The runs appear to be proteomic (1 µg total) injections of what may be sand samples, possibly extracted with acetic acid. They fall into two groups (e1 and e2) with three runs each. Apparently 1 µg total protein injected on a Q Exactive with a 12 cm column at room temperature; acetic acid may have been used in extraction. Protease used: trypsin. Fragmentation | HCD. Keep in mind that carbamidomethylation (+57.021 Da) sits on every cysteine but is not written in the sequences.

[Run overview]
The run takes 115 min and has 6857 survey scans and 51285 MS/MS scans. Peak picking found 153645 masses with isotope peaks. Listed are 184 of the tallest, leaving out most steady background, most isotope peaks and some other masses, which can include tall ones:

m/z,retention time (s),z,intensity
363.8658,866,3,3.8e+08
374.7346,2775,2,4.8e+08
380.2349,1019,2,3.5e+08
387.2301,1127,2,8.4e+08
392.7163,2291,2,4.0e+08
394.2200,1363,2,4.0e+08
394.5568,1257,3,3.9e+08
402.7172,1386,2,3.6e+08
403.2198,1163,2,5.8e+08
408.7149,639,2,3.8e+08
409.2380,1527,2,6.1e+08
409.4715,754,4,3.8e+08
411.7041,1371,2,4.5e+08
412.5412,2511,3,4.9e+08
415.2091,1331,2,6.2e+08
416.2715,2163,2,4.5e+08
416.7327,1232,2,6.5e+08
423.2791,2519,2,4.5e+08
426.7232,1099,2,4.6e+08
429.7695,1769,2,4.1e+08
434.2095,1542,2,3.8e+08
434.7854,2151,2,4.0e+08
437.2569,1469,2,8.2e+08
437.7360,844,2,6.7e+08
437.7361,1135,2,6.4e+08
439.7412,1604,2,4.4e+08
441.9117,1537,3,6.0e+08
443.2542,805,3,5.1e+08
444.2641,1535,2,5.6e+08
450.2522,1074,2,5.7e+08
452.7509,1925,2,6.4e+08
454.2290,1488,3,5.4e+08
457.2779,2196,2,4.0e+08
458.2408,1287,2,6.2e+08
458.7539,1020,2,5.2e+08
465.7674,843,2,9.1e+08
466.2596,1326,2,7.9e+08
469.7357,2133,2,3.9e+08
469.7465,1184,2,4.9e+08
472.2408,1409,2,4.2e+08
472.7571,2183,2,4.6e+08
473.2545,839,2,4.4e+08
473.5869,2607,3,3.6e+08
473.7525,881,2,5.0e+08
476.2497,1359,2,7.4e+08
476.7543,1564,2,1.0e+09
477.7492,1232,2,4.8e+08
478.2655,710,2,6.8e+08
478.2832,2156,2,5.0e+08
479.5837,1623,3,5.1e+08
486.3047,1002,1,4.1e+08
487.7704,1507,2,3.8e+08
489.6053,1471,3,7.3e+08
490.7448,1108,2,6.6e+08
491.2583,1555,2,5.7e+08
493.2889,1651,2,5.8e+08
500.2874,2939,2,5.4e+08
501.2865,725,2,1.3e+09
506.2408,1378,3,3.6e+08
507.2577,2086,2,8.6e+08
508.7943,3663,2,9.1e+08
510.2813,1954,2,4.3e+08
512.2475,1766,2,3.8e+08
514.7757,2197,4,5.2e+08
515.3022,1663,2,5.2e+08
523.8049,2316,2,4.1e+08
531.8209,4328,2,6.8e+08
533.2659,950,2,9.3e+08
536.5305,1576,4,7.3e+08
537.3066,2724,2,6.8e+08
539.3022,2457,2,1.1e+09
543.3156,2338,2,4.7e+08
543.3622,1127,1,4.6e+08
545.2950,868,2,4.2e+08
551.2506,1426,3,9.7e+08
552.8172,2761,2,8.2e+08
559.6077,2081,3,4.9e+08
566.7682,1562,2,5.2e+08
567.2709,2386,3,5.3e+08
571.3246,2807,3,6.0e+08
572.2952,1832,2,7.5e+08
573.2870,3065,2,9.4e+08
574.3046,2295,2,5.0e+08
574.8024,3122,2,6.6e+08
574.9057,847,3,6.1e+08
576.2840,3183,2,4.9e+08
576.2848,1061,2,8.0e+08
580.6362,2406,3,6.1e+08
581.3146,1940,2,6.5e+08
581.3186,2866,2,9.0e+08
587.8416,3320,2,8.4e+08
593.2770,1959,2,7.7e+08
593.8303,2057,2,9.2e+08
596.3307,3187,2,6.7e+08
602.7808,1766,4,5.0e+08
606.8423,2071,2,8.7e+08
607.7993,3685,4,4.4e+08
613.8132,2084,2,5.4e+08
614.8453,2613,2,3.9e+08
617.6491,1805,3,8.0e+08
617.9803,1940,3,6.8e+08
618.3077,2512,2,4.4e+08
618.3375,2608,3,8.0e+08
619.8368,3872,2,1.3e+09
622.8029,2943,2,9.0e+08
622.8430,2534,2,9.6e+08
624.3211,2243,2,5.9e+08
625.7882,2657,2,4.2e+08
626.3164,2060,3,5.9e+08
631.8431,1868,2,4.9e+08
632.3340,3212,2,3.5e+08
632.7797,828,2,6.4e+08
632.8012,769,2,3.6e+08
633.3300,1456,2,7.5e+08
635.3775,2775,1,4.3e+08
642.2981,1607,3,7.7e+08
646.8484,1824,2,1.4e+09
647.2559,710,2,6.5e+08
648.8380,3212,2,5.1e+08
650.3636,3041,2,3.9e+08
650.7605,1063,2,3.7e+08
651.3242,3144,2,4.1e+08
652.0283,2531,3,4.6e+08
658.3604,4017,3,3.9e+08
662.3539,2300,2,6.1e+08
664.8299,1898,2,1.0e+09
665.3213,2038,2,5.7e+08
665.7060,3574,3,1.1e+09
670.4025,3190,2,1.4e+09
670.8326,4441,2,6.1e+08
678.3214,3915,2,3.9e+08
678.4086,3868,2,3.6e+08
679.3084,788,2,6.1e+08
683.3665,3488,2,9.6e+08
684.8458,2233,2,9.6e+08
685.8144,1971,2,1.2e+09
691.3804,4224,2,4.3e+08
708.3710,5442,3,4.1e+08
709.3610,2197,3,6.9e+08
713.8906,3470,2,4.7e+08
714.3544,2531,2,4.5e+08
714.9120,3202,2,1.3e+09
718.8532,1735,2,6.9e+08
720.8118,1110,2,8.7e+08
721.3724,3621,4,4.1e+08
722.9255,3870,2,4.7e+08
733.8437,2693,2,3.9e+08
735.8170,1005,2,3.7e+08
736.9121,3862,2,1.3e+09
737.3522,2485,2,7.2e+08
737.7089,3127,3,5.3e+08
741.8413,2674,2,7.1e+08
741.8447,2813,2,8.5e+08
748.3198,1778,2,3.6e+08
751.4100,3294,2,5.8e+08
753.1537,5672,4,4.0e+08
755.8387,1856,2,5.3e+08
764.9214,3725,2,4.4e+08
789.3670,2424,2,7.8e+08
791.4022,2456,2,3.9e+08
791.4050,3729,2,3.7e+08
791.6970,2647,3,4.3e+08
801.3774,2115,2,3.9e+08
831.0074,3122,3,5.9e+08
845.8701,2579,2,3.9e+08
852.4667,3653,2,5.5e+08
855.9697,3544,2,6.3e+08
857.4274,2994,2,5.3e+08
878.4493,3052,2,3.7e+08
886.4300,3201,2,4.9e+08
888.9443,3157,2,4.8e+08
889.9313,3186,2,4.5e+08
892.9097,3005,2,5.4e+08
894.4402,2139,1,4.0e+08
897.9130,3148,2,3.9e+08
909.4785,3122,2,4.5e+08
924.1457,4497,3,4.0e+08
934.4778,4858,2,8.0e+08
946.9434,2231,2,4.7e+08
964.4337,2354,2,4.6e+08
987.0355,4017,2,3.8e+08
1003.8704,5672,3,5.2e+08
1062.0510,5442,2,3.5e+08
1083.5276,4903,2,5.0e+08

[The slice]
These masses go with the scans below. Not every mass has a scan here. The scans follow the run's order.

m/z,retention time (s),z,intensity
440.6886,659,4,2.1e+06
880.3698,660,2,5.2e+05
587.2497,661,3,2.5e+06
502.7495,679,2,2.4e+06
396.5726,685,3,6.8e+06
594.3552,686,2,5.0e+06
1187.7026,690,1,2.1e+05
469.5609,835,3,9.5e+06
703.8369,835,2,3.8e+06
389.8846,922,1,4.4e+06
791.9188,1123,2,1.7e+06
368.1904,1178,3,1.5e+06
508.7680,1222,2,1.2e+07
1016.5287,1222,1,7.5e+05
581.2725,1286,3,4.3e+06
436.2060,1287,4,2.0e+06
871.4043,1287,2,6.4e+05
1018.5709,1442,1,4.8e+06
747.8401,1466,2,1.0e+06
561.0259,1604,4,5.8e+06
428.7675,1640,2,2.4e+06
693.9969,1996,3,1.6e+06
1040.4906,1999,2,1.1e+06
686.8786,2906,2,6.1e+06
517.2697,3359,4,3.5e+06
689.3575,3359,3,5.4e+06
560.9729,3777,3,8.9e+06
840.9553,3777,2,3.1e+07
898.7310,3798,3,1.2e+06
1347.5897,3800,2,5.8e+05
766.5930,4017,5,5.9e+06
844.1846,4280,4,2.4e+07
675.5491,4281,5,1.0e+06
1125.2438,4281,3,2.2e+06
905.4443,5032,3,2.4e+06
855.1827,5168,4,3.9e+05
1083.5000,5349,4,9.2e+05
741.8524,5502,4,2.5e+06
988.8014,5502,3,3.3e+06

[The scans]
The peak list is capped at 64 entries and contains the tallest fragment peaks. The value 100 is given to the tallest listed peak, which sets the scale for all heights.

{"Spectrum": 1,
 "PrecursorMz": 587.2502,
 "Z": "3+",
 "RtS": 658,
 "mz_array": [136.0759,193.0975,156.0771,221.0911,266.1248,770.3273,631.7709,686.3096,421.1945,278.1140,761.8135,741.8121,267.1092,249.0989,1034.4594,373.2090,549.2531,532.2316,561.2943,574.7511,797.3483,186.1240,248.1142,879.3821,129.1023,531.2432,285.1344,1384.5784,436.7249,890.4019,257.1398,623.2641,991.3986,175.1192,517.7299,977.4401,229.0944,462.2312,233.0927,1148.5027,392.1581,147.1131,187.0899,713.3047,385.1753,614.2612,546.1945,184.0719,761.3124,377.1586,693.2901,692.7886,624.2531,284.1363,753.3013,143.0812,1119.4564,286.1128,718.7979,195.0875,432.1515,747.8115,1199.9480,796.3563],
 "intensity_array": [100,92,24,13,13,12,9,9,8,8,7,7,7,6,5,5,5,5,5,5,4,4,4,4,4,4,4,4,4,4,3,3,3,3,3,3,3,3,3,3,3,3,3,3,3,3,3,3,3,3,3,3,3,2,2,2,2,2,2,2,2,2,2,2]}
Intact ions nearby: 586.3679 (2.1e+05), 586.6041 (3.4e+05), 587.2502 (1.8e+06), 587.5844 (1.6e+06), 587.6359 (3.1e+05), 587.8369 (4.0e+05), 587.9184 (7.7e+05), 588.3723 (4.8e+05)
Peak labels: 156.08 y1; 284.14 y2; 421.19 y3; 549.25 y4; 686.31 y5; 977.44 y7; 1034.46 y8; 517.73 y8²⁺; 1148.50 y9; 574.75 y9²⁺; 631.77 y10²⁺; 713.30 y11²⁺; 741.81 y12²⁺; 770.33 y13²⁺; 221.09 b2; 278.11 b3; 266.12 y2-H2O; 267.11 y2-NH3; 531.24 y4-H2O; 532.23 y4-NH3; 797.35 y6-NH3; 623.26 y10-NH3²⁺; 761.81 y13-NH3²⁺; 193.10 a2; 229.09 int(NN); 286.11 int(NNG); 392.16 int(YNN); 136.08 immonium Y
Hits:
#1 GYGGYNNGYQHQHQH 99%

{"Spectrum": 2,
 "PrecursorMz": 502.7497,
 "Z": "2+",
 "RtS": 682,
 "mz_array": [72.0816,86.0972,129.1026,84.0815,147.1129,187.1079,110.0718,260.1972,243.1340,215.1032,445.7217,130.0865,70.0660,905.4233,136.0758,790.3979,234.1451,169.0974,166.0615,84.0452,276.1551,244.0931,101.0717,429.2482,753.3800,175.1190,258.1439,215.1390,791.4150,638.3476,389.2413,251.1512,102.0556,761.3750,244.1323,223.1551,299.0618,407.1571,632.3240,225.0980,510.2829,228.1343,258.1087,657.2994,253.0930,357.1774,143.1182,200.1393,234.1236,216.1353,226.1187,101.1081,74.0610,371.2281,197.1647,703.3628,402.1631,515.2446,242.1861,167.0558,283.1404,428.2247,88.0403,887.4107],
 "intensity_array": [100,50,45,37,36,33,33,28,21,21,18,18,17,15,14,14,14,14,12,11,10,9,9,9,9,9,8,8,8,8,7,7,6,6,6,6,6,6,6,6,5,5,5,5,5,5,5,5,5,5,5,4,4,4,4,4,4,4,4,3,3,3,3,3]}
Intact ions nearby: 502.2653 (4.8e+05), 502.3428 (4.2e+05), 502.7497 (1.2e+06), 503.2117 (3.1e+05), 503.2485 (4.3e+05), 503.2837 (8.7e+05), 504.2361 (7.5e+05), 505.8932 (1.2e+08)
Peak labels: 147.11 y1; 276.16 y2; 389.24 y3; 632.32 y5; 703.36 y6; 790.40 y7; 905.42 y8; 215.10 b2; 129.10 y1-H2O; 130.09 y1-NH3; 258.14 y2-H2O; 371.23 y3-H2O; 887.41 y8-H2O; 187.11 a2; 200.14 int(NI-CO); 215.14 int(IE-CO); 228.13 int(NI); 243.13 int(IE); 244.09 int(EN); 357.18 int(ENI); 402.16 int(SAEN); 72.08 immonium V; 84.05 immonium E-H2O; 84.08 immonium K-NH3; 86.10 immonium L/I; 88.04 immonium D; 101.11 immonium K; 102.06 immonium E
Hits:
#1 VDSAENIEK 99%

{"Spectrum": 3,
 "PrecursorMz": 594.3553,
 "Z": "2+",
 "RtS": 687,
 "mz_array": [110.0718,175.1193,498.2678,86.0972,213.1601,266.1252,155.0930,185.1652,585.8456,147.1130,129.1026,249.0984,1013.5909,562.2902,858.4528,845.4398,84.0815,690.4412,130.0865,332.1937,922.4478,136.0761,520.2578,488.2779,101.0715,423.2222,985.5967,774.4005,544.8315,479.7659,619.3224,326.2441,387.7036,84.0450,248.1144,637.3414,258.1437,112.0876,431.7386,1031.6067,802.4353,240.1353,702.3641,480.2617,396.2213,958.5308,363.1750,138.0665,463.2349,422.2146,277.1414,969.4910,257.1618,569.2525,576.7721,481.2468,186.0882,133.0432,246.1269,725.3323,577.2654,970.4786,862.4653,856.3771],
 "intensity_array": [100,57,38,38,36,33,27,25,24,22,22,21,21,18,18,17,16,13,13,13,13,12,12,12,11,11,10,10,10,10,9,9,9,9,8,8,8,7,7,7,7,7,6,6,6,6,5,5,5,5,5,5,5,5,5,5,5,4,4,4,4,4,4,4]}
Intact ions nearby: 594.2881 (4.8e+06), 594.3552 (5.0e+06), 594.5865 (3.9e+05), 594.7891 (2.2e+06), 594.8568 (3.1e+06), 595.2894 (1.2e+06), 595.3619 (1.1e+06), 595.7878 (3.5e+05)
Peak labels: 175.12 y1; 498.27 y4; 396.22 y6²⁺; 862.47 y7; 431.74 y7²⁺; 488.28 y8²⁺; 213.16 b2; 326.24 b3; 690.44 b6; 1013.59 b9; 480.26 y4-H2O; 637.34 y5-NH3; 774.40 y6-NH3; 387.70 y6-NH3²⁺; 845.44 y7-NH3; 423.22 y7-NH3²⁺; 958.53 y8-NH3; 479.77 y8-NH3²⁺; 185.17 a2; 985.60 a9; 585.85 precursor-NH3²⁺; 84.05 immonium E-H2O; 86.10 immonium L/I; 110.07 immonium H; 112.09 immonium R-NH3
Hits:
#1 VLIAHRPPER 99%

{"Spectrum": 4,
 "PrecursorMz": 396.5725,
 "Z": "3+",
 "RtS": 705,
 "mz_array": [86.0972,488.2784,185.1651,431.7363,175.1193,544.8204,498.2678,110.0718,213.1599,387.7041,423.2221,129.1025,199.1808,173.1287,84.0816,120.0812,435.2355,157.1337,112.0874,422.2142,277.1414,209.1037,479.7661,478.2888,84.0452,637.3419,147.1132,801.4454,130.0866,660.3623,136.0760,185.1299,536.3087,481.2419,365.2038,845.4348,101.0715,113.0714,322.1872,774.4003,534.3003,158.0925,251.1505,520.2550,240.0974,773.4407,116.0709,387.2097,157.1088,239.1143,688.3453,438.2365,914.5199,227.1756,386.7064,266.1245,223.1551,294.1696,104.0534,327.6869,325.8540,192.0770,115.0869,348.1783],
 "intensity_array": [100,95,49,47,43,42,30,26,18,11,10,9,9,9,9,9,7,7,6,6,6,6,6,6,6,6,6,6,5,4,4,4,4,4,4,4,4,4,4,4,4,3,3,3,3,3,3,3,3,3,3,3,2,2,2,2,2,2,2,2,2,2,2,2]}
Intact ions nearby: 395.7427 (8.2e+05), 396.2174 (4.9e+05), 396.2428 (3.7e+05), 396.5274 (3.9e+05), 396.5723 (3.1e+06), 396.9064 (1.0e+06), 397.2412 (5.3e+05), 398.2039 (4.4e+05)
Same neutral mass as scan 3, at another charge and at about the same time. Recurring here: that scan's b2, y1, y4, y7²⁺ and y8²⁺.
Peak labels: 175.12 y1; 498.27 y4; 327.69 y5²⁺; 431.74 y7²⁺; 488.28 y8²⁺; 325.85 y8³⁺; 544.82 y9²⁺; 213.16 b2; 157.11 y1-H2O; 158.09 y1-NH3; 481.24 y4-NH3; 637.34 y5-NH3; 774.40 y6-NH3; 387.21 y6-H2O²⁺; 387.70 y6-NH3²⁺; 845.43 y7-NH3; 423.22 y7-NH3²⁺; 479.77 y8-NH3²⁺; 536.31 y9-NH3²⁺; 185.17 a2; 157.13 int(IA-CO); 185.13 int(IA); 199.18 int(LI-CO); 209.10 int(AH); 227.18 int(LI); 294.17 int(HR); 322.19 int(IAH); 365.20 int(AHR); 478.29 int(IAHR); 84.05 immonium E-H2O; 86.10 immonium L/I; 110.07 immonium H; 112.09 immonium R-NH3
Hits:
#1 VLIAHRPPER 99%

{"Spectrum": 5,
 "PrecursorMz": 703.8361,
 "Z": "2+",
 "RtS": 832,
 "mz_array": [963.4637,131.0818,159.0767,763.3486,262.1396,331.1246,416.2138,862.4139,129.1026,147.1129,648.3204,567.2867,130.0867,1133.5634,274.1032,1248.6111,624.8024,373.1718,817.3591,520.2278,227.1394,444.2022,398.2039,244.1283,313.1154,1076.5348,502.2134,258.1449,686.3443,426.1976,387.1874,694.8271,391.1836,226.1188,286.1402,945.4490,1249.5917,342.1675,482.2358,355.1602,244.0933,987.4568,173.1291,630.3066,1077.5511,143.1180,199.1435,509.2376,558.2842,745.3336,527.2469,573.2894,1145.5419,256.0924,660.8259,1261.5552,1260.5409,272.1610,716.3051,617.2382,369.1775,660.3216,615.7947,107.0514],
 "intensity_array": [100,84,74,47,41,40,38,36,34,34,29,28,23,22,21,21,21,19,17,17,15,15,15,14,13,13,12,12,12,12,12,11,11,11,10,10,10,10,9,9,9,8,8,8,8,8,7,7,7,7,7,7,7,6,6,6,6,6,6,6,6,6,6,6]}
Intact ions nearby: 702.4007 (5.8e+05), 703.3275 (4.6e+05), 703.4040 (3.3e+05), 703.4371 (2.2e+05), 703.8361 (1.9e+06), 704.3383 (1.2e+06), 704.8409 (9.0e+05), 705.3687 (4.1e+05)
Peak labels: 147.11 y1; 262.14 y2; 391.18 y3; 520.23 y4; 648.32 y5; 763.35 y6; 862.41 y7; 963.46 y8; 482.24 y8²⁺; 1076.53 y9; 1133.56 y10; 567.29 y10²⁺; 1248.61 y11; 624.80 y11²⁺; 660.32 y12²⁺; 159.08 b2; 274.10 b3; 331.12 b4; 1145.54 b11; 129.10 y1-H2O; 130.09 y1-NH3; 244.13 y2-H2O; 373.17 y3-H2O; 502.21 y4-H2O; 630.31 y5-H2O; 745.33 y6-H2O; 945.45 y8-H2O; 558.28 y10-H2O²⁺; 615.79 y11-H2O²⁺; 256.09 b3-H2O; 313.12 b4-H2O; 426.20 b5-H2O; 527.25 b6-H2O; 131.08 a2; 694.83 precursor-H2O²⁺; 244.09 int(ADG); 258.14 int(KE); 272.16 int(GLT); 286.14 int(DGL); 369.18 int(KEE-H2O); 387.19 int(KEE); 660.83 y12²⁺+i
Hits:
#1 SADGLTVDKEEDK 99%

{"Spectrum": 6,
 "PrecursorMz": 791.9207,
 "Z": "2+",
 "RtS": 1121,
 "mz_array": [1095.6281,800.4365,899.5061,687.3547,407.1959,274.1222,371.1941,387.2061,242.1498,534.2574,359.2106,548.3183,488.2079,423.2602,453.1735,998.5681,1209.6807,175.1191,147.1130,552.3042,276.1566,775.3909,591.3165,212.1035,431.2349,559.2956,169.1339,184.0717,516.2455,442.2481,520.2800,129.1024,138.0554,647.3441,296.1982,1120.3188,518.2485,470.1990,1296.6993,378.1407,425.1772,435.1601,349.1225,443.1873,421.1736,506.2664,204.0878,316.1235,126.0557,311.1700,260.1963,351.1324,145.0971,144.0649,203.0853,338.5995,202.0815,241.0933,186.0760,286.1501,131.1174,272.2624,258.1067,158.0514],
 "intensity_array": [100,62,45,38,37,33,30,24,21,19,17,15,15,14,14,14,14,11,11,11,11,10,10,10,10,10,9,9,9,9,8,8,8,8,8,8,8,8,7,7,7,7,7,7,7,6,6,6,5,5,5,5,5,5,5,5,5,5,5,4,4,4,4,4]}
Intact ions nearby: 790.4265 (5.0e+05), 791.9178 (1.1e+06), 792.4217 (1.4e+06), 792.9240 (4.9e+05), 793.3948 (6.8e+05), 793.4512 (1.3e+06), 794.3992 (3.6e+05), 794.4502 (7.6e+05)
Peak labels: 175.12 y1; 431.23 y3; 559.30 y4; 687.35 y5; 800.44 y6; 899.51 y7; 998.57 y8; 1095.63 y9; 548.32 y9²⁺; 1209.68 y10; 1296.70 y11; 488.21 b6; 286.15 y2-NH3; 212.10 b3-H2O; 470.20 b6-H2O; 145.10 a2; 184.07 int(SN-H2O); 202.08 int(SN); 242.15 int(IQ); 296.20 int(PVV); 311.17 int(NPV); 316.12 int(GGSN)
Hits:
#1 ATGGSNPVVIQQQQR 99%

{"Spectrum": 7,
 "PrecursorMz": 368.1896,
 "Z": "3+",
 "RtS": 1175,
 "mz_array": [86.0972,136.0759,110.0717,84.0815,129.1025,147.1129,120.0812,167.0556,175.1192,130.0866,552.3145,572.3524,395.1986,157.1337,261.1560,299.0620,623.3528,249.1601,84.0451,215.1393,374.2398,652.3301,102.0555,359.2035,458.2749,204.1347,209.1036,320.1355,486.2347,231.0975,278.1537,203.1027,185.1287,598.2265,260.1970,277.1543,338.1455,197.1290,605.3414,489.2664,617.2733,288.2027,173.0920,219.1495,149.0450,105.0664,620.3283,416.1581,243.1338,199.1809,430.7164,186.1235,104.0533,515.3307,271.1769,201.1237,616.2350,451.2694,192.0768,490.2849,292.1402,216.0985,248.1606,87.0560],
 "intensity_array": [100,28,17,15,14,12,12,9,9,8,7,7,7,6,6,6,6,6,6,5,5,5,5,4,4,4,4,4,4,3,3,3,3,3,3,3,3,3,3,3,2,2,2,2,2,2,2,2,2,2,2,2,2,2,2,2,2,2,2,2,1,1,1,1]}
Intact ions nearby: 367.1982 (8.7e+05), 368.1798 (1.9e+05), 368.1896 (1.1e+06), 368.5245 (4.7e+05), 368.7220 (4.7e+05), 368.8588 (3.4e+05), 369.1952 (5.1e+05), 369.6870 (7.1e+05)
Peak labels: 147.11 y1; 204.13 y2; 261.16 y3; 374.24 y4; 489.27 y5; 652.33 y6; 395.20 y7²⁺; 430.72 y8²⁺; 243.13 b2; 129.10 y1-H2O; 130.09 y1-NH3; 186.12 y2-H2O; 486.23 y9-H2O²⁺; 215.14 a2; 209.10 int(AH); 320.14 int(EAH-H2O); 338.15 int(EAH); 416.16 int(HYD); 84.05 immonium E-H2O; 84.08 immonium K-NH3; 86.10 immonium L/I; 102.06 immonium E; 110.07 immonium H; 136.08 immonium Y
Hits:
#1 IEAHYDIGGK 99%

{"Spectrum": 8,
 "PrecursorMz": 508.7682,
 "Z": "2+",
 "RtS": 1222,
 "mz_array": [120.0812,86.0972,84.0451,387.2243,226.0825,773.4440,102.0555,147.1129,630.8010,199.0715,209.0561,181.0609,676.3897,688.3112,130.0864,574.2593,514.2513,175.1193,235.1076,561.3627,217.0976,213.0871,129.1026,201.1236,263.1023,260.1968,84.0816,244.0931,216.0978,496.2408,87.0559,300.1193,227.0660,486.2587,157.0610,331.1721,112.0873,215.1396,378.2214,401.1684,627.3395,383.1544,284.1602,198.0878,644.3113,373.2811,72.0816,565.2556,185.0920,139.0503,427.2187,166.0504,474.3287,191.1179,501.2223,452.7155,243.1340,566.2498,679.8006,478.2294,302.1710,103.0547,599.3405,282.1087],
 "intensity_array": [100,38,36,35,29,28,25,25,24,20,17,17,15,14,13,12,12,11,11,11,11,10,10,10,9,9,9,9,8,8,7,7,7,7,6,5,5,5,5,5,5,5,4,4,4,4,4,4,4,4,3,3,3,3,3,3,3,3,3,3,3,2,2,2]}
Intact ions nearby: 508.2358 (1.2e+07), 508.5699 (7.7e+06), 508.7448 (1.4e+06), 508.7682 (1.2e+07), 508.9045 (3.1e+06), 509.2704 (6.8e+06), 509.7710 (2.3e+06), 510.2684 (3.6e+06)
Peak labels: 147.11 y1; 260.20 y2; 373.28 y3; 474.33 y4; 561.36 y5; 676.39 y6; 773.44 y7; 387.22 y7²⁺; 244.09 b2; 129.10 y1-H2O; 130.09 y1-NH3; 378.22 y7-H2O²⁺; 226.08 b2-H2O; 227.07 b2-NH3; 102.06 a1; 216.10 a2; 282.11 int(PDS-H2O); 284.16 int(STL-H2O); 300.12 int(PDS); 302.17 int(STL); 401.17 int(PDST); 514.25 int(PDSTL); 627.34 int(PDSTLI); 84.05 immonium E-H2O; 84.08 immonium K-NH3; 86.10 immonium L/I; 87.06 immonium N
Hits:
#1 ENPDSTLIK 99%

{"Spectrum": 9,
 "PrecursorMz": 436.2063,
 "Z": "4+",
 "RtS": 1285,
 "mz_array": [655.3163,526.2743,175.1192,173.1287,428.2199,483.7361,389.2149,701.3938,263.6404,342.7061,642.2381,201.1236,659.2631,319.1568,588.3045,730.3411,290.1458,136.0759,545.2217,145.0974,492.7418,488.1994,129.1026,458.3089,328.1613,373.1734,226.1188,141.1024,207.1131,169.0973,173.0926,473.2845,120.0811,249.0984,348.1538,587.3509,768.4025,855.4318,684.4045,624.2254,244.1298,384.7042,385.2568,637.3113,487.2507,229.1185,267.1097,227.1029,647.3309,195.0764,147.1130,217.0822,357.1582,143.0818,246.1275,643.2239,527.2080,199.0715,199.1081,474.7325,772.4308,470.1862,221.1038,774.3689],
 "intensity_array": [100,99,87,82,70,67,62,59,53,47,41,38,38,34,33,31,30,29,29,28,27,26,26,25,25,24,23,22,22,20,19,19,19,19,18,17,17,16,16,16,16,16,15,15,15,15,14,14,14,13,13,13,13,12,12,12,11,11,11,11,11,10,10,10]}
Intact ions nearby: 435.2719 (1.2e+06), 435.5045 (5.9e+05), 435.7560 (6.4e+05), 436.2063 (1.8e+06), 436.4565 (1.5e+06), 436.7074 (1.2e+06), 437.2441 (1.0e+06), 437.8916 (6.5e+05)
Peak labels: 175.12 y1; 290.15 y2; 389.21 y3; 526.27 y4; 263.64 y4²⁺; 655.32 y5; 328.16 y5²⁺; 768.40 y6; 384.70 y6²⁺; 855.43 y7; 428.22 y7²⁺; 492.74 y8²⁺; 244.13 b2; 373.17 b3; 488.20 b4; 545.22 b5; 659.26 b6; 637.31 y5-H2O; 319.16 y5-H2O²⁺; 483.74 y8-H2O²⁺; 226.12 b2-H2O; 227.10 b2-NH3; 470.19 b4-H2O; 527.21 b5-H2O; 642.24 b6-NH3; 173.13 int(SI-CO); 199.07 int(ES-H2O); 201.12 int(SI); 217.08 int(ES); 229.12 int(VE); 249.10 int(EH-H2O); 267.11 int(EH)
Hits:
#1 KDEDGNVESIEHVDR 99%

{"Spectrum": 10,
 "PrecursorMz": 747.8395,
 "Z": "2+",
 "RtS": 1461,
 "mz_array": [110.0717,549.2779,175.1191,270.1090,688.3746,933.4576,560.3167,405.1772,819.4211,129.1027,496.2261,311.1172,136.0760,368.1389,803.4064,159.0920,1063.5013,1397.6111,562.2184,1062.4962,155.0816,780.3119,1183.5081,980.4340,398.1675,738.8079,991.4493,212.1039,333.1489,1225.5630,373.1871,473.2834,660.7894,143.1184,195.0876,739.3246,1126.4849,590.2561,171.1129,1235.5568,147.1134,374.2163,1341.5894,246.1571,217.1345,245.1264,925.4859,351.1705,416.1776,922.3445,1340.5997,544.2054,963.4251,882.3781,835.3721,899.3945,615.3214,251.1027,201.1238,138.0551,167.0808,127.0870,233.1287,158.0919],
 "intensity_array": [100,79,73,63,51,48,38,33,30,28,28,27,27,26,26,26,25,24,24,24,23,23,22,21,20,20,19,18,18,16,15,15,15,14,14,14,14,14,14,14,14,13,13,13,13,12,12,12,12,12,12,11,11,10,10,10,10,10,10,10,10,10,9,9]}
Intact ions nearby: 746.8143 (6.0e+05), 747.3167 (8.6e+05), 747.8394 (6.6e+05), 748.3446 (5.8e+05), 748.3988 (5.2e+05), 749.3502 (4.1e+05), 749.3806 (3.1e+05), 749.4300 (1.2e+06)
Peak labels: 175.12 y1; 246.16 y2; 374.22 y3; 473.28 y4; 560.32 y5; 688.37 y6; 819.42 y7; 933.46 y8; 1062.50 y9; 1225.56 y10; 1340.60 y11; 1397.61 y12; 155.08 b2; 270.11 b3; 562.22 b5; 158.09 y1-NH3; 544.21 b5-H2O; 127.09 a2; 739.32 precursor-NH3²⁺; 136.08 immonium Y; 1063.50 y9+i
Hits:
#1 PGDYENMQSVQAR 99%

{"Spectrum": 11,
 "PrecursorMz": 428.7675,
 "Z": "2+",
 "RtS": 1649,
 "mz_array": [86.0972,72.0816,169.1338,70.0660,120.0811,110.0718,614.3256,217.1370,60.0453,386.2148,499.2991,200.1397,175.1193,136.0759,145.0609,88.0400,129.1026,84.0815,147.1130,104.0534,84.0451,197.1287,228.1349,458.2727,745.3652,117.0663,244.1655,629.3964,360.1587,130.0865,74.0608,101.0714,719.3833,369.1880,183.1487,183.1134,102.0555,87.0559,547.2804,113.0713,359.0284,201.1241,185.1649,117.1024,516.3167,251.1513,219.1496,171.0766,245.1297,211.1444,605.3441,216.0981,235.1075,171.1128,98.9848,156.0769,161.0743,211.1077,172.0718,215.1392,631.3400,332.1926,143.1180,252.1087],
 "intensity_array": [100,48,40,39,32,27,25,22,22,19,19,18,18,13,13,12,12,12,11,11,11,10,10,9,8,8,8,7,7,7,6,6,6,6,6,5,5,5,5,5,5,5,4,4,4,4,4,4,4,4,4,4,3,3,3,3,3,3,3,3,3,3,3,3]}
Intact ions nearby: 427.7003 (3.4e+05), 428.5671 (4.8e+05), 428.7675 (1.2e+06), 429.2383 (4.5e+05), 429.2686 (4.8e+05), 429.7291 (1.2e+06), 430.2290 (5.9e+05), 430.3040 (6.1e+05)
Peak labels: 147.11 y1; 332.19 y3; 516.32 y5; 629.40 y6; 228.13 b2; 129.10 y1-H2O; 130.09 y1-NH3; 201.12 y2-NH3; 211.11 b2-NH3; 87.06 a1; 200.14 a2; 84.08 immonium K-NH3; 86.10 immonium L/I
Hits:
#1 NLLAINAK 20%
#2 QVLQIQK 10%
More than one sequence is compatible with the scan.

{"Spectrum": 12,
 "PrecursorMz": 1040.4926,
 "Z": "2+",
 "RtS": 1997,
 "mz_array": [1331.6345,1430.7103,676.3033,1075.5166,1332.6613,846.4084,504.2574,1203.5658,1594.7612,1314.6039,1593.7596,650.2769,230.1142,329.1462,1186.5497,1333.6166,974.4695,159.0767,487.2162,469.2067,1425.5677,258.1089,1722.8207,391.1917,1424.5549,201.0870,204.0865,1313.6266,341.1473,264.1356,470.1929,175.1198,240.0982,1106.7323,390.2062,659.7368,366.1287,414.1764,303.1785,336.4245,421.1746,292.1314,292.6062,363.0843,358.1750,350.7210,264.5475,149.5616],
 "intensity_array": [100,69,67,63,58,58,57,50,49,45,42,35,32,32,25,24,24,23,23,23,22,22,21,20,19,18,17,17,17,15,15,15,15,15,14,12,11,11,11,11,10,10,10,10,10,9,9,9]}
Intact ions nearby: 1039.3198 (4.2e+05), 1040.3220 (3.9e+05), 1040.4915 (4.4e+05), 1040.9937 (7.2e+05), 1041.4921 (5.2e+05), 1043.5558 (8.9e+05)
Peak labels: 175.12 y1; 303.18 y3; 390.21 y4; 504.26 y5; 676.30 y7; 846.41 y9; 974.47 y10; 1075.52 y11; 1203.57 y12; 1331.63 y13; 1430.71 y14; 1593.76 y15; 159.08 b2; 230.11 b3; 487.22 b5; 650.28 b6; 1186.55 y12-NH3; 1313.63 y13-H2O; 1314.60 y13-NH3; 341.15 b4-H2O; 469.21 b5-H2O; 470.19 b5-NH3; 201.09 int(AE); 240.10 int(EQ-H2O); 258.11 int(EQ); 264.14 int(QY-CO); 292.13 int(QY); 329.15 int(AEQ); 358.18 int(QQT); 421.17 int(EQY); 1594.76 y15+i
Hits:
#1 SAAEQYVQQTQGLGDNSGAR 98%

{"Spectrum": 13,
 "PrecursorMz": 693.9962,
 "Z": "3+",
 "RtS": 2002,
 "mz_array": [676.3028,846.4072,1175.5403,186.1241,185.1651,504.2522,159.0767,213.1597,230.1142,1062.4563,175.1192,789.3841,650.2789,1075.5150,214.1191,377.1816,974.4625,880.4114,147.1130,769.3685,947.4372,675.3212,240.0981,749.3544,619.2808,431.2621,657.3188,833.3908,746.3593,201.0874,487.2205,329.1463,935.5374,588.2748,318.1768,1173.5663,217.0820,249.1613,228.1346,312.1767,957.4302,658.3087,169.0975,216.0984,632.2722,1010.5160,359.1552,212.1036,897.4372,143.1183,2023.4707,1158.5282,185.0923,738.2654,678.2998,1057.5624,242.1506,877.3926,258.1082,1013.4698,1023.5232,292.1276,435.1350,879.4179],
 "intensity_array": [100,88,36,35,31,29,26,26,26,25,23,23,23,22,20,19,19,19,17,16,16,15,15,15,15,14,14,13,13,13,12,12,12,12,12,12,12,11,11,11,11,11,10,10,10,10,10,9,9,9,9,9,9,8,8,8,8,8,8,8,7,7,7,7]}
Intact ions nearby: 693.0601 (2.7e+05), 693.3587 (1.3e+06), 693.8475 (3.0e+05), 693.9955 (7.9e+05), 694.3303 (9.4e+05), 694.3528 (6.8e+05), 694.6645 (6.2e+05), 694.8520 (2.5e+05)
The same neutral mass as scan 12, at another charge and at about the same time. Shared peaks include scan 12's b5, b6, y1, y5, y7, y9, y10 and y11.
Peak labels: 175.12 y1; 504.25 y5; 619.28 y6; 676.30 y7; 789.38 y8; 846.41 y9; 974.46 y10; 1075.52 y11; 159.08 b2; 230.11 b3; 359.16 b4; 487.22 b5; 650.28 b6; 749.35 b7; 657.32 y13-H2O²⁺; 212.10 b3-H2O; 632.27 b6-H2O; 201.09 int(AE); 216.10 int(SGA); 228.13 int(VQ); 240.10 int(EQ-H2O); 258.11 int(EQ); 292.13 int(QY); 329.15 int(AEQ)
Hits:
#1 SAAEQYVQQTQGLGDNSGAR 99%

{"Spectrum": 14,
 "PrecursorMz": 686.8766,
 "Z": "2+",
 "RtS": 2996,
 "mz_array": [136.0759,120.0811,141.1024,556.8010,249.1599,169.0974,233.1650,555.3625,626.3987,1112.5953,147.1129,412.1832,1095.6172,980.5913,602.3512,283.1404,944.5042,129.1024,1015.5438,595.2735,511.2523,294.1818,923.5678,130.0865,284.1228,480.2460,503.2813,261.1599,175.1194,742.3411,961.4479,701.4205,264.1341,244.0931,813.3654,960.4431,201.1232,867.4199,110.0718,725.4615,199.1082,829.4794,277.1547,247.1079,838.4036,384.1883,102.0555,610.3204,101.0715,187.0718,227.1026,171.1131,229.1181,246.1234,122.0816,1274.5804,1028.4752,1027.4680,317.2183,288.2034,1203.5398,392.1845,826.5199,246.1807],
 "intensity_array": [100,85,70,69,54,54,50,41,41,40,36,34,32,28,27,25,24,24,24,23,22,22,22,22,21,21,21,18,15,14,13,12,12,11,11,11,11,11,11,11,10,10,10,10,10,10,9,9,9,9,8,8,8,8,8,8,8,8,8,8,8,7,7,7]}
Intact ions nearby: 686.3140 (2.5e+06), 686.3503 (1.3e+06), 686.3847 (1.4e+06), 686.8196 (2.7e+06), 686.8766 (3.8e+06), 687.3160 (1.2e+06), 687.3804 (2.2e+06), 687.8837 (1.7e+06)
Peak labels: 147.11 y1; 246.18 y2; 317.22 y3; 503.28 y5; 602.35 y6; 701.42 y7; 829.48 y8; 944.50 y9; 1015.54 y10; 1112.60 y11; 556.80 y11²⁺; 261.16 b2; 129.10 y1-H2O; 130.09 y1-NH3; 233.17 a2; 284.12 int(PAD); 412.18 int(PADQ); 511.25 int(PADQV); 610.32 int(PADQVV); 101.07 immonium Q; 102.06 immonium E; 120.08 immonium F
Hits:
#1 IFPADQVVGEAVK 99%

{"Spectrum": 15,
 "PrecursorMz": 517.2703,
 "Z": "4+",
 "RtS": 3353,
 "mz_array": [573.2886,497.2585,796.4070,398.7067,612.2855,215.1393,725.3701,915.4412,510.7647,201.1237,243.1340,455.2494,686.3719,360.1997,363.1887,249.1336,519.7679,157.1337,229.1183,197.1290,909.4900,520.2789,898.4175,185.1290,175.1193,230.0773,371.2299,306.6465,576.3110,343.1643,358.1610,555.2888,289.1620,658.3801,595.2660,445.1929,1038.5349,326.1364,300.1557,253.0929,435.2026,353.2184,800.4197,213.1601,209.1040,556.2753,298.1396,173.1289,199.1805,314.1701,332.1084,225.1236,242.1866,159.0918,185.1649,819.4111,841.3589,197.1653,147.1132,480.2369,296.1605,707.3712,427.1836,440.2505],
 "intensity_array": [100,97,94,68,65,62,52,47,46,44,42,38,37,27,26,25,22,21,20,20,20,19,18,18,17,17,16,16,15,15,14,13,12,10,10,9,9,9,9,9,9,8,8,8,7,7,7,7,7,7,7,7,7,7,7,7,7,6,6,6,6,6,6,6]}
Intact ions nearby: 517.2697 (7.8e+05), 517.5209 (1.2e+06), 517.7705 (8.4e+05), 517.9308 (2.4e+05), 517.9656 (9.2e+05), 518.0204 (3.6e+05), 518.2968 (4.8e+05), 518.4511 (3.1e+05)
Peak labels: 175.12 y1; 289.16 y2; 360.20 y3; 497.26 y4; 249.13 y4²⁺; 612.29 y5; 306.65 y5²⁺; 725.37 y6; 363.19 y6²⁺; 796.41 y7; 398.71 y7²⁺; 909.49 y8; 455.25 y8²⁺; 1038.53 y9; 519.77 y9²⁺; 576.31 y10²⁺; 242.19 b2; 371.23 b3; 573.29 b5; 686.37 b6; 800.42 b7; 915.44 b8; 480.24 y4-NH3; 510.76 y9-H2O²⁺; 353.22 b3-H2O; 440.25 b4-H2O; 898.42 b8-NH3; 658.38 a6; 157.13 int(IA-CO); 185.13 int(IA); 201.12 int(DI-CO); 209.10 int(HA); 215.14 int(LE-CO); 225.12 int(LE-H2O); 229.12 int(DI); 230.08 int(ND); 243.13 int(LE); 253.09 int(DH); 296.16 int(EIA-H2O); 300.16 int(ALD); 314.17 int(EIA); 332.11 int(ESD); 343.16 int(DIN); 358.16 int(DLE); 445.19 int(LESD)
Hits:
#1 KLESDINDLEIALDHANR 99%

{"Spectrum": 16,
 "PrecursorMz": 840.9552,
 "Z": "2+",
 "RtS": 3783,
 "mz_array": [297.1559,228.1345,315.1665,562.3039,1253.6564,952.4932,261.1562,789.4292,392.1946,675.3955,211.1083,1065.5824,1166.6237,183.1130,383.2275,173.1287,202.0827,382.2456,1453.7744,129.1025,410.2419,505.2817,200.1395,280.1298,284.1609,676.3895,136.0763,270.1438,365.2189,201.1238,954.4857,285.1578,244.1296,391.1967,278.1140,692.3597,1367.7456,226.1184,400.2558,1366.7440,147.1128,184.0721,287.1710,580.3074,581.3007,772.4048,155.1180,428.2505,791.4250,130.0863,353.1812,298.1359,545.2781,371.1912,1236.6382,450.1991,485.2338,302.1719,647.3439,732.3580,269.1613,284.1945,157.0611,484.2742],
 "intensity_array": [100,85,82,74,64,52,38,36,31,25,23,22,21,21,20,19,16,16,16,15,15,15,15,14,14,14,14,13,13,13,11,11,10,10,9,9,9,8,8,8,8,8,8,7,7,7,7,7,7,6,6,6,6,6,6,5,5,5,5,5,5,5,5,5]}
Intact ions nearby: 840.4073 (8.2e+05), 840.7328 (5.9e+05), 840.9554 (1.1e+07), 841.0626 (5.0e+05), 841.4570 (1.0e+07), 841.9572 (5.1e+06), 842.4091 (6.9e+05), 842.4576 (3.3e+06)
Peak labels: 147.11 y1; 261.16 y2; 392.19 y3; 505.28 y4; 562.30 y5; 789.43 y7; 952.49 y8; 1065.58 y9; 1166.62 y10; 1253.66 y11; 1366.74 y12; 1453.77 y13; 228.13 b2; 315.17 b3; 428.25 b4; 129.10 y1-H2O; 130.09 y1-NH3; 244.13 y2-NH3; 545.28 y5-NH3; 772.40 y7-NH3; 1236.64 y11-NH3; 211.11 b2-NH3; 297.16 b3-H2O; 410.24 b4-H2O; 200.14 a2; 287.17 a3; 400.26 a4; 173.13 int(SI-CO); 183.11 int(SI-H2O); 184.07 int(NS-H2O); 201.12 int(SI); 202.08 int(NS); 278.11 int(YN); 284.16 int(IST-H2O); 284.19 int(IGL); 285.16 int(NIG); 302.17 int(IST); 391.20 int(LYN); 136.08 immonium Y; 1367.75 y12+i
Hits:
#1 LNSISTLYNIGLMNK 99%

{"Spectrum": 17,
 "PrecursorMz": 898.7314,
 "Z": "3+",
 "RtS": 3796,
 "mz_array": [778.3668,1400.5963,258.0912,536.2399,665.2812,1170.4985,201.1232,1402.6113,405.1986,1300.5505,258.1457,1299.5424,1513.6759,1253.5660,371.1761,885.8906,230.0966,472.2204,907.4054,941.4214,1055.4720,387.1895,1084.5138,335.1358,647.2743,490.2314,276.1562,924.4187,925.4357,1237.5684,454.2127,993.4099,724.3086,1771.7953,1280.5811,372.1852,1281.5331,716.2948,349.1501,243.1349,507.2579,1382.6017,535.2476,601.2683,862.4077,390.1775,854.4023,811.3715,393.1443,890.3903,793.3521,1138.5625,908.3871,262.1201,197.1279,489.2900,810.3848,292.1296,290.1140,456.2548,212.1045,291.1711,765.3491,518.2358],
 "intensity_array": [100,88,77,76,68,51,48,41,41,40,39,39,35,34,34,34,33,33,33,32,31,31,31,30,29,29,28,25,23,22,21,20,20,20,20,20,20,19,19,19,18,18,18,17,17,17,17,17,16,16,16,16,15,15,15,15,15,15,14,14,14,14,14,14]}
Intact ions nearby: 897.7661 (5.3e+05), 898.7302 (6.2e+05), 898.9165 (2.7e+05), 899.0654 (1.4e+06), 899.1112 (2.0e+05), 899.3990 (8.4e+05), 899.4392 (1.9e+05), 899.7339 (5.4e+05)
Peak labels: 276.16 y2; 405.20 y3; 536.24 y4; 665.28 y5; 778.37 y6; 941.42 y7; 1055.47 y8; 1170.50 y9; 1299.54 y10; 1400.60 y11; 1513.68 y12; 885.89 y14²⁺; 201.12 b2; 372.19 b4; 535.25 b5; 810.38 b7; 924.42 b8; 258.15 y2-H2O; 387.19 y3-H2O; 518.24 y4-H2O; 647.27 y5-H2O; 1281.53 y10-H2O; 793.35 b7-NH3; 907.41 b8-NH3; 507.26 a5; 212.10 int(NP); 230.10 int(PC-CO); 243.13 int(LE); 258.09 int(PC); 262.12 int(FN); 292.13 int(YQ); 335.14 int(NGY); 349.15 int(GYQ); 371.18 int(PCL); 390.18 int(QFN); 472.22 int(PCLT); 601.27 int(PCLTE); 716.29 int(PCLTED); 1300.55 y10+i
Hits:
#1 SLNGYQFNPCLTEDNYLEMEEK 99%

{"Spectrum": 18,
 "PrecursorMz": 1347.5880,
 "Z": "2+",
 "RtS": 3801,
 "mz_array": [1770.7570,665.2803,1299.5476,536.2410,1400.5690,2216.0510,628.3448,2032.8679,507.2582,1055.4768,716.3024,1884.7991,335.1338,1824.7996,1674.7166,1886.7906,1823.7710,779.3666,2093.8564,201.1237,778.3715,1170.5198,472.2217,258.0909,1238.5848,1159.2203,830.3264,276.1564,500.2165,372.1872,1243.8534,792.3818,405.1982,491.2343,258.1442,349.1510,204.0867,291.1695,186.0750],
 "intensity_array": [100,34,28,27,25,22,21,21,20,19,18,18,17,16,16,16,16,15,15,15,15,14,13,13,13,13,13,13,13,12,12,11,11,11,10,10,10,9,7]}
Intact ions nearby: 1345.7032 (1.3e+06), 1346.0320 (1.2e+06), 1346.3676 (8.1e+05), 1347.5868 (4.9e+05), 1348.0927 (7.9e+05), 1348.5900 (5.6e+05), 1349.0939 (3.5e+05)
The same neutral mass as scan 17, at another charge and at about the same time. The peaks in common include that scan's y3, y4, y5, y6, y8, y9, y10 and y11.
Peak labels: 276.16 y2; 405.20 y3; 536.24 y4; 665.28 y5; 778.37 y6; 1055.48 y8; 1170.52 y9; 1299.55 y10; 1400.57 y11; 1770.76 y14; 1884.80 y15; 201.12 b2; 372.19 b4; 258.14 y2-H2O; 792.38 b7-H2O; 258.09 int(PC); 335.13 int(NGY); 349.15 int(GYQ); 472.22 int(PCLT)
Hits:
#1 SLNGYQFNPCLTEDNYLEMEEK 99%

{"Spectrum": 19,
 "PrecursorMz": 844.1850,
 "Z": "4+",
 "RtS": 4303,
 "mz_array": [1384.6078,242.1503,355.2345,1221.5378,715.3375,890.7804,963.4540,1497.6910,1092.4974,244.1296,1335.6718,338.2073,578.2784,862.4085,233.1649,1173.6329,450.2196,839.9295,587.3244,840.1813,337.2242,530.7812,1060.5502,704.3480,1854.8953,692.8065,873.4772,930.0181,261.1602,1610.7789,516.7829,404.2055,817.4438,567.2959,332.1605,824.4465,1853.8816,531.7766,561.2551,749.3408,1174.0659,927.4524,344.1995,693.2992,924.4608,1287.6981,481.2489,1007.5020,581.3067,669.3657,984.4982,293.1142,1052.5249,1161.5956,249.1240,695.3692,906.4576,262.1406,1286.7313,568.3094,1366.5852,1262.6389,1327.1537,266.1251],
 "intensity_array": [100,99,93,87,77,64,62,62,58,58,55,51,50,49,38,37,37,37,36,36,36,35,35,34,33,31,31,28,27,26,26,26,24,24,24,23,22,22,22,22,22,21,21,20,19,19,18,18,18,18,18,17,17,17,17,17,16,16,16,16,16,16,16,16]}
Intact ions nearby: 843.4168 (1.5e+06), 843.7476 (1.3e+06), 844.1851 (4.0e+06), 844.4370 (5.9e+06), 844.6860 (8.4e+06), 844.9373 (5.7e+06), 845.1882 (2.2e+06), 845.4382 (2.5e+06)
Peak labels: 262.14 y2; 450.22 y4; 578.28 y5; 715.34 y6; 862.41 y7; 963.45 y8; 1092.50 y9; 1221.54 y10; 1384.61 y11; 692.81 y11²⁺; 1497.69 y12; 749.34 y12²⁺; 1610.78 y13; 1853.88 y16; 927.45 y16²⁺; 1052.52 y18²⁺; 1335.67 y23²⁺; 890.78 y23³⁺; 924.46 y24³⁺; 242.15 b2; 355.23 b3; 244.13 y2-H2O; 561.26 y5-NH3; 1366.59 y11-H2O; 1327.15 y23-NH3²⁺; 337.22 b3-H2O; 338.21 b3-NH3; 695.37 b12-H2O²⁺; 873.48 b16-H2O²⁺; 930.02 b17-H2O²⁺; 839.93 precursor-NH3⁴⁺; 233.16 int(LF-CO); 249.12 int(FT); 261.16 int(LF); 266.13 int(QH); 293.11 int(YE); 704.35 int(PNLNQH); 840.18 precursor-NH3⁴⁺+i; 1854.90 y16+i
Hits:
#1 QLLFTTPNLNQHISGVILYEETFHQSTDK 99%

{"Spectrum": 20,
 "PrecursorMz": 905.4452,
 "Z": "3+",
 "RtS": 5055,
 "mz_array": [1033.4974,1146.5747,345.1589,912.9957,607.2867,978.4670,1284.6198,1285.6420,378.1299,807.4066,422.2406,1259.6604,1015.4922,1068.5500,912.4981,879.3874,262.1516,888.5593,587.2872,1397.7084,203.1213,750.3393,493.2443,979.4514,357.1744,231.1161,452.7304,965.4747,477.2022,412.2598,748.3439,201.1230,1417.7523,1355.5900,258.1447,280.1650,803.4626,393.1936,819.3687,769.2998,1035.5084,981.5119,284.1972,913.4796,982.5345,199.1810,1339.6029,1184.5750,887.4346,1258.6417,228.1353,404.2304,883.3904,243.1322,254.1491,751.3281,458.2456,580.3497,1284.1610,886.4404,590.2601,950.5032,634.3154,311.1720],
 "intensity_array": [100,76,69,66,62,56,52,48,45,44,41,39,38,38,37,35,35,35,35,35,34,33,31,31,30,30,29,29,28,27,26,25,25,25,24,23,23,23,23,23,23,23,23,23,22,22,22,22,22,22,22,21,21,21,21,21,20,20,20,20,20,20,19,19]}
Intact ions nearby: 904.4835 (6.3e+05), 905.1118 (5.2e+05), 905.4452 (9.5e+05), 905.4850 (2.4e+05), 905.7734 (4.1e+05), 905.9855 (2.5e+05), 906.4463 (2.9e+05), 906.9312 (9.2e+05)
Peak labels: 493.24 y4; 607.29 y5; 807.41 y7; 452.73 y8²⁺; 1033.50 y9; 1146.57 y10; 1259.66 y11; 231.12 b2; 345.16 b3; 458.25 b4; 587.29 b5; 750.34 b6; 879.39 b7; 978.47 b8; 1355.59 b11; 258.14 y2-NH3; 590.26 y5-NH3; 886.44 y8-H2O; 887.43 y8-NH3; 1015.49 y9-H2O; 203.12 a2; 201.12 int(TV); 228.14 int(NI); 243.13 int(IE); 357.17 int(NIE); 378.13 int(FDD)
Hits:
#1 MVNIEYEVFDDVLIEPTVNSMQK picked at isotope +1 99%

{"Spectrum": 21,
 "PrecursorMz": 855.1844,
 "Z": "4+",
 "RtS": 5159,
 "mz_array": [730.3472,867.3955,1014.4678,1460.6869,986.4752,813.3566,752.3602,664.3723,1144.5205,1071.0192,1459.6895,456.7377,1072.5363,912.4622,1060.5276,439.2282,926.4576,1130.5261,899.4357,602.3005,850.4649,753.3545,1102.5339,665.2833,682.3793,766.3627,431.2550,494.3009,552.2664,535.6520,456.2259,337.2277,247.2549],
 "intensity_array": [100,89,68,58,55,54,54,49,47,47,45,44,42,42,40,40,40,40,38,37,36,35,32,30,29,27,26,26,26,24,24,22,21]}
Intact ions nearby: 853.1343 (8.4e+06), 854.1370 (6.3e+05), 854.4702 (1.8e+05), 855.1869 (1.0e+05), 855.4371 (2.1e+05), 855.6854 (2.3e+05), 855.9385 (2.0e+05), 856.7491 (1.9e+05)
Peak labels: 752.36 y6; 899.44 y7; 986.48 y8; 1144.52 y10; 1459.69 y13; 730.35 y13²⁺; 1071.02 y20²⁺; 912.46 b8-H2O; 439.23 int(PVQN); 494.30 int(PPLSV); 1460.69 y13+i
Hits:
#1 SIPVQNYQISFPPLSVSTPAFGTSFFENSQK 60%

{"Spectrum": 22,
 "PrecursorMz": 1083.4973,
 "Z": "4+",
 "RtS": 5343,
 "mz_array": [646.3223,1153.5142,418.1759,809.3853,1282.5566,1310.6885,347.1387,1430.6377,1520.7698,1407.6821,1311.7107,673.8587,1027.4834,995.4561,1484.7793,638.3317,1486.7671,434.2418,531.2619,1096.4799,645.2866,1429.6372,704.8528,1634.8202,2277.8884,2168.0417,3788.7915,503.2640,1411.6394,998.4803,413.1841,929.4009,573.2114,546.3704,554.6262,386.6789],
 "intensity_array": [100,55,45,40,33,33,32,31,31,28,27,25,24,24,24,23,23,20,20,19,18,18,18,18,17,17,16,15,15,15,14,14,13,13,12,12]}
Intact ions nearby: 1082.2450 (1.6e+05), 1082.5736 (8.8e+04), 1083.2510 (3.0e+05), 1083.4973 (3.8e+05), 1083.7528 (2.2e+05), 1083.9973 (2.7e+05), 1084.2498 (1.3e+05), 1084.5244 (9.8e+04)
Peak labels: 434.24 y3; 646.32 y5; 809.39 y6; 995.46 y8; 1153.51 y10; 1282.56 y11; 1429.64 y12; 347.14 b3; 418.18 b4; 531.26 b5; 1411.64 y12-H2O; 503.26 a5; 413.18 int(PEW); 573.21 int(PEWC); 1430.64 y12+i
Hits:
#1 SCVALNPVVNIATMHDITDIPEWCYFEGTGEYPDWTK picked at isotope +2 35%
#2 SCVALN(deam)PVVNIATMHDITDIPEWCYFEGTGEYPDWTK picked at isotope +1 25%
#3 SCVALNPVVN(deam)IATMHDITDIPEWCYFEGTGEYPDWTK picked at isotope +1 25%
Deamidation and a 13C precursor both add about 1 Da.

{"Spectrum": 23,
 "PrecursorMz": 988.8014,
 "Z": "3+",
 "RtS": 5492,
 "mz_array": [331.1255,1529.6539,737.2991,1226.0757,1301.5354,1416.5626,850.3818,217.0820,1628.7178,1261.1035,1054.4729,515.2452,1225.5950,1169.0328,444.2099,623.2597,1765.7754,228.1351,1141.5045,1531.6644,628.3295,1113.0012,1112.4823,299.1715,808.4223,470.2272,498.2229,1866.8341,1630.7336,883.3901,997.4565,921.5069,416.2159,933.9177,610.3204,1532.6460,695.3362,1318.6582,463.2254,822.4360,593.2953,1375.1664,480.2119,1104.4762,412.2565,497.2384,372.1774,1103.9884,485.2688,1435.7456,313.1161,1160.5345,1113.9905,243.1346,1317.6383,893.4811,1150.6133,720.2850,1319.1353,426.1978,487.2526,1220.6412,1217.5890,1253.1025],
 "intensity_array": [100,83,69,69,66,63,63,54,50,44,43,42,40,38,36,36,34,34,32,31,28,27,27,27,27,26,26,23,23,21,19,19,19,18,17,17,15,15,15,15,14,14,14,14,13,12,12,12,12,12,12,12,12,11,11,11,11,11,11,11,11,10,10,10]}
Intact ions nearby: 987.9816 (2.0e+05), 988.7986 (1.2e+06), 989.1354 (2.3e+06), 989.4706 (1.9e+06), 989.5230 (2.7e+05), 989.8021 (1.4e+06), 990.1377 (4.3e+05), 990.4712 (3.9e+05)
Peak labels: 463.23 y4; 623.26 y5; 737.30 y6; 850.38 y7; 997.46 y8; 1054.47 y9; 1141.50 y10; 1301.54 y11; 1416.56 y12; 1529.65 y13; 1628.72 y14; 1765.78 y15; 883.39 y15²⁺; 1866.83 y16; 933.92 y16²⁺; 1112.48 y19²⁺; 1169.03 y20²⁺; 1261.10 y22²⁺; 1317.64 y23²⁺; 217.08 b2; 331.13 b3; 444.21 b4; 515.25 b5; 628.33 b6; 1435.75 b13; 1103.99 y19-NH3²⁺; 313.12 b3-H2O; 426.20 b4-H2O; 497.24 b5-H2O; 498.22 b5-NH3; 610.32 b6-H2O; 1318.66 b12-H2O; 416.22 a4; 487.25 a5; 228.14 int(NL); 243.13 int(IE); 299.17 int(NLA); 372.18 int(IEE); 412.26 int(NLAL)
Hits:
#1 SENLALIEEVTHVLDCSGFLNCNSSR 99%

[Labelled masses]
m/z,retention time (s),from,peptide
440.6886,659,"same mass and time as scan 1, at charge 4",GYGGYNNGYQHQHQH
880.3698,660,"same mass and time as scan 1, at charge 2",GYGGYNNGYQHQHQH
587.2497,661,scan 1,GYGGYNNGYQHQHQH
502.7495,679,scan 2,VDSAENIEK
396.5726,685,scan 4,VLIAHRPPER
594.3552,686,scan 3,VLIAHRPPER
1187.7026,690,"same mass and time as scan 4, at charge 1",VLIAHRPPER
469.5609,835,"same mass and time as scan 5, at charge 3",SADGLTVDKEEDK
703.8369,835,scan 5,SADGLTVDKEEDK
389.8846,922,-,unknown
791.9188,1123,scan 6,ATGGSNPVVIQQQQR
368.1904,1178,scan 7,IEAHYDIGGK
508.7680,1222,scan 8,ENPDSTLIK
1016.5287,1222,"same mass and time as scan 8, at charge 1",ENPDSTLIK
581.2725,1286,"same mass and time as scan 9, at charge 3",KDEDGNVESIEHVDR
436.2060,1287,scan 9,KDEDGNVESIEHVDR
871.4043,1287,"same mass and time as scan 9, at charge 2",KDEDGNVESIEHVDR
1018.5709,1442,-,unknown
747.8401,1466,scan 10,PGDYENMQSVQAR
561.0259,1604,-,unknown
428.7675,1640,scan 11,NLLAINAK (only a guess)
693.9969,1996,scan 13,SAAEQYVQQTQGLGDNSGAR
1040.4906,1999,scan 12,SAAEQYVQQTQGLGDNSGAR
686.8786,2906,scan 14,IFPADQVVGEAVK
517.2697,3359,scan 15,KLESDINDLEIALDHANR
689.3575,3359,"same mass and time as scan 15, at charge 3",KLESDINDLEIALDHANR
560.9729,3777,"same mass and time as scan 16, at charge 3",LNSISTLYNIGLMNK
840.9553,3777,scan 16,LNSISTLYNIGLMNK
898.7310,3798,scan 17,SLNGYQFNPCLTEDNYLEMEEK
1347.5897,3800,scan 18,SLNGYQFNPCLTEDNYLEMEEK
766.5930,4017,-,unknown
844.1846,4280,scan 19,QLLFTTPNLNQHISGVILYEETFHQSTDK
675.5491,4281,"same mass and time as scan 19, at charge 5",QLLFTTPNLNQHISGVILYEETFHQSTDK
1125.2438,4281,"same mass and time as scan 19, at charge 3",QLLFTTPNLNQHISGVILYEETFHQSTDK
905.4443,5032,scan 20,MVNIEYEVFDDVLIEPTVNSMQK picked at isotope +1
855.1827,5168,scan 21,SIPVQNYQISFPPLSVSTPAFGTSFFENSQK (uncertain)
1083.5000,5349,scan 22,SCVALNPVVNIATMHDITDIPEWCYFEGTGEYPDWTK picked at isotope +2 (uncertain)
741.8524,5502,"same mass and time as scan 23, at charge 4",SENLALIEEVTHVLDCSGFLNCNSSR
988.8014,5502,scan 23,SENLALIEEVTHVLDCSGFLNCNSSR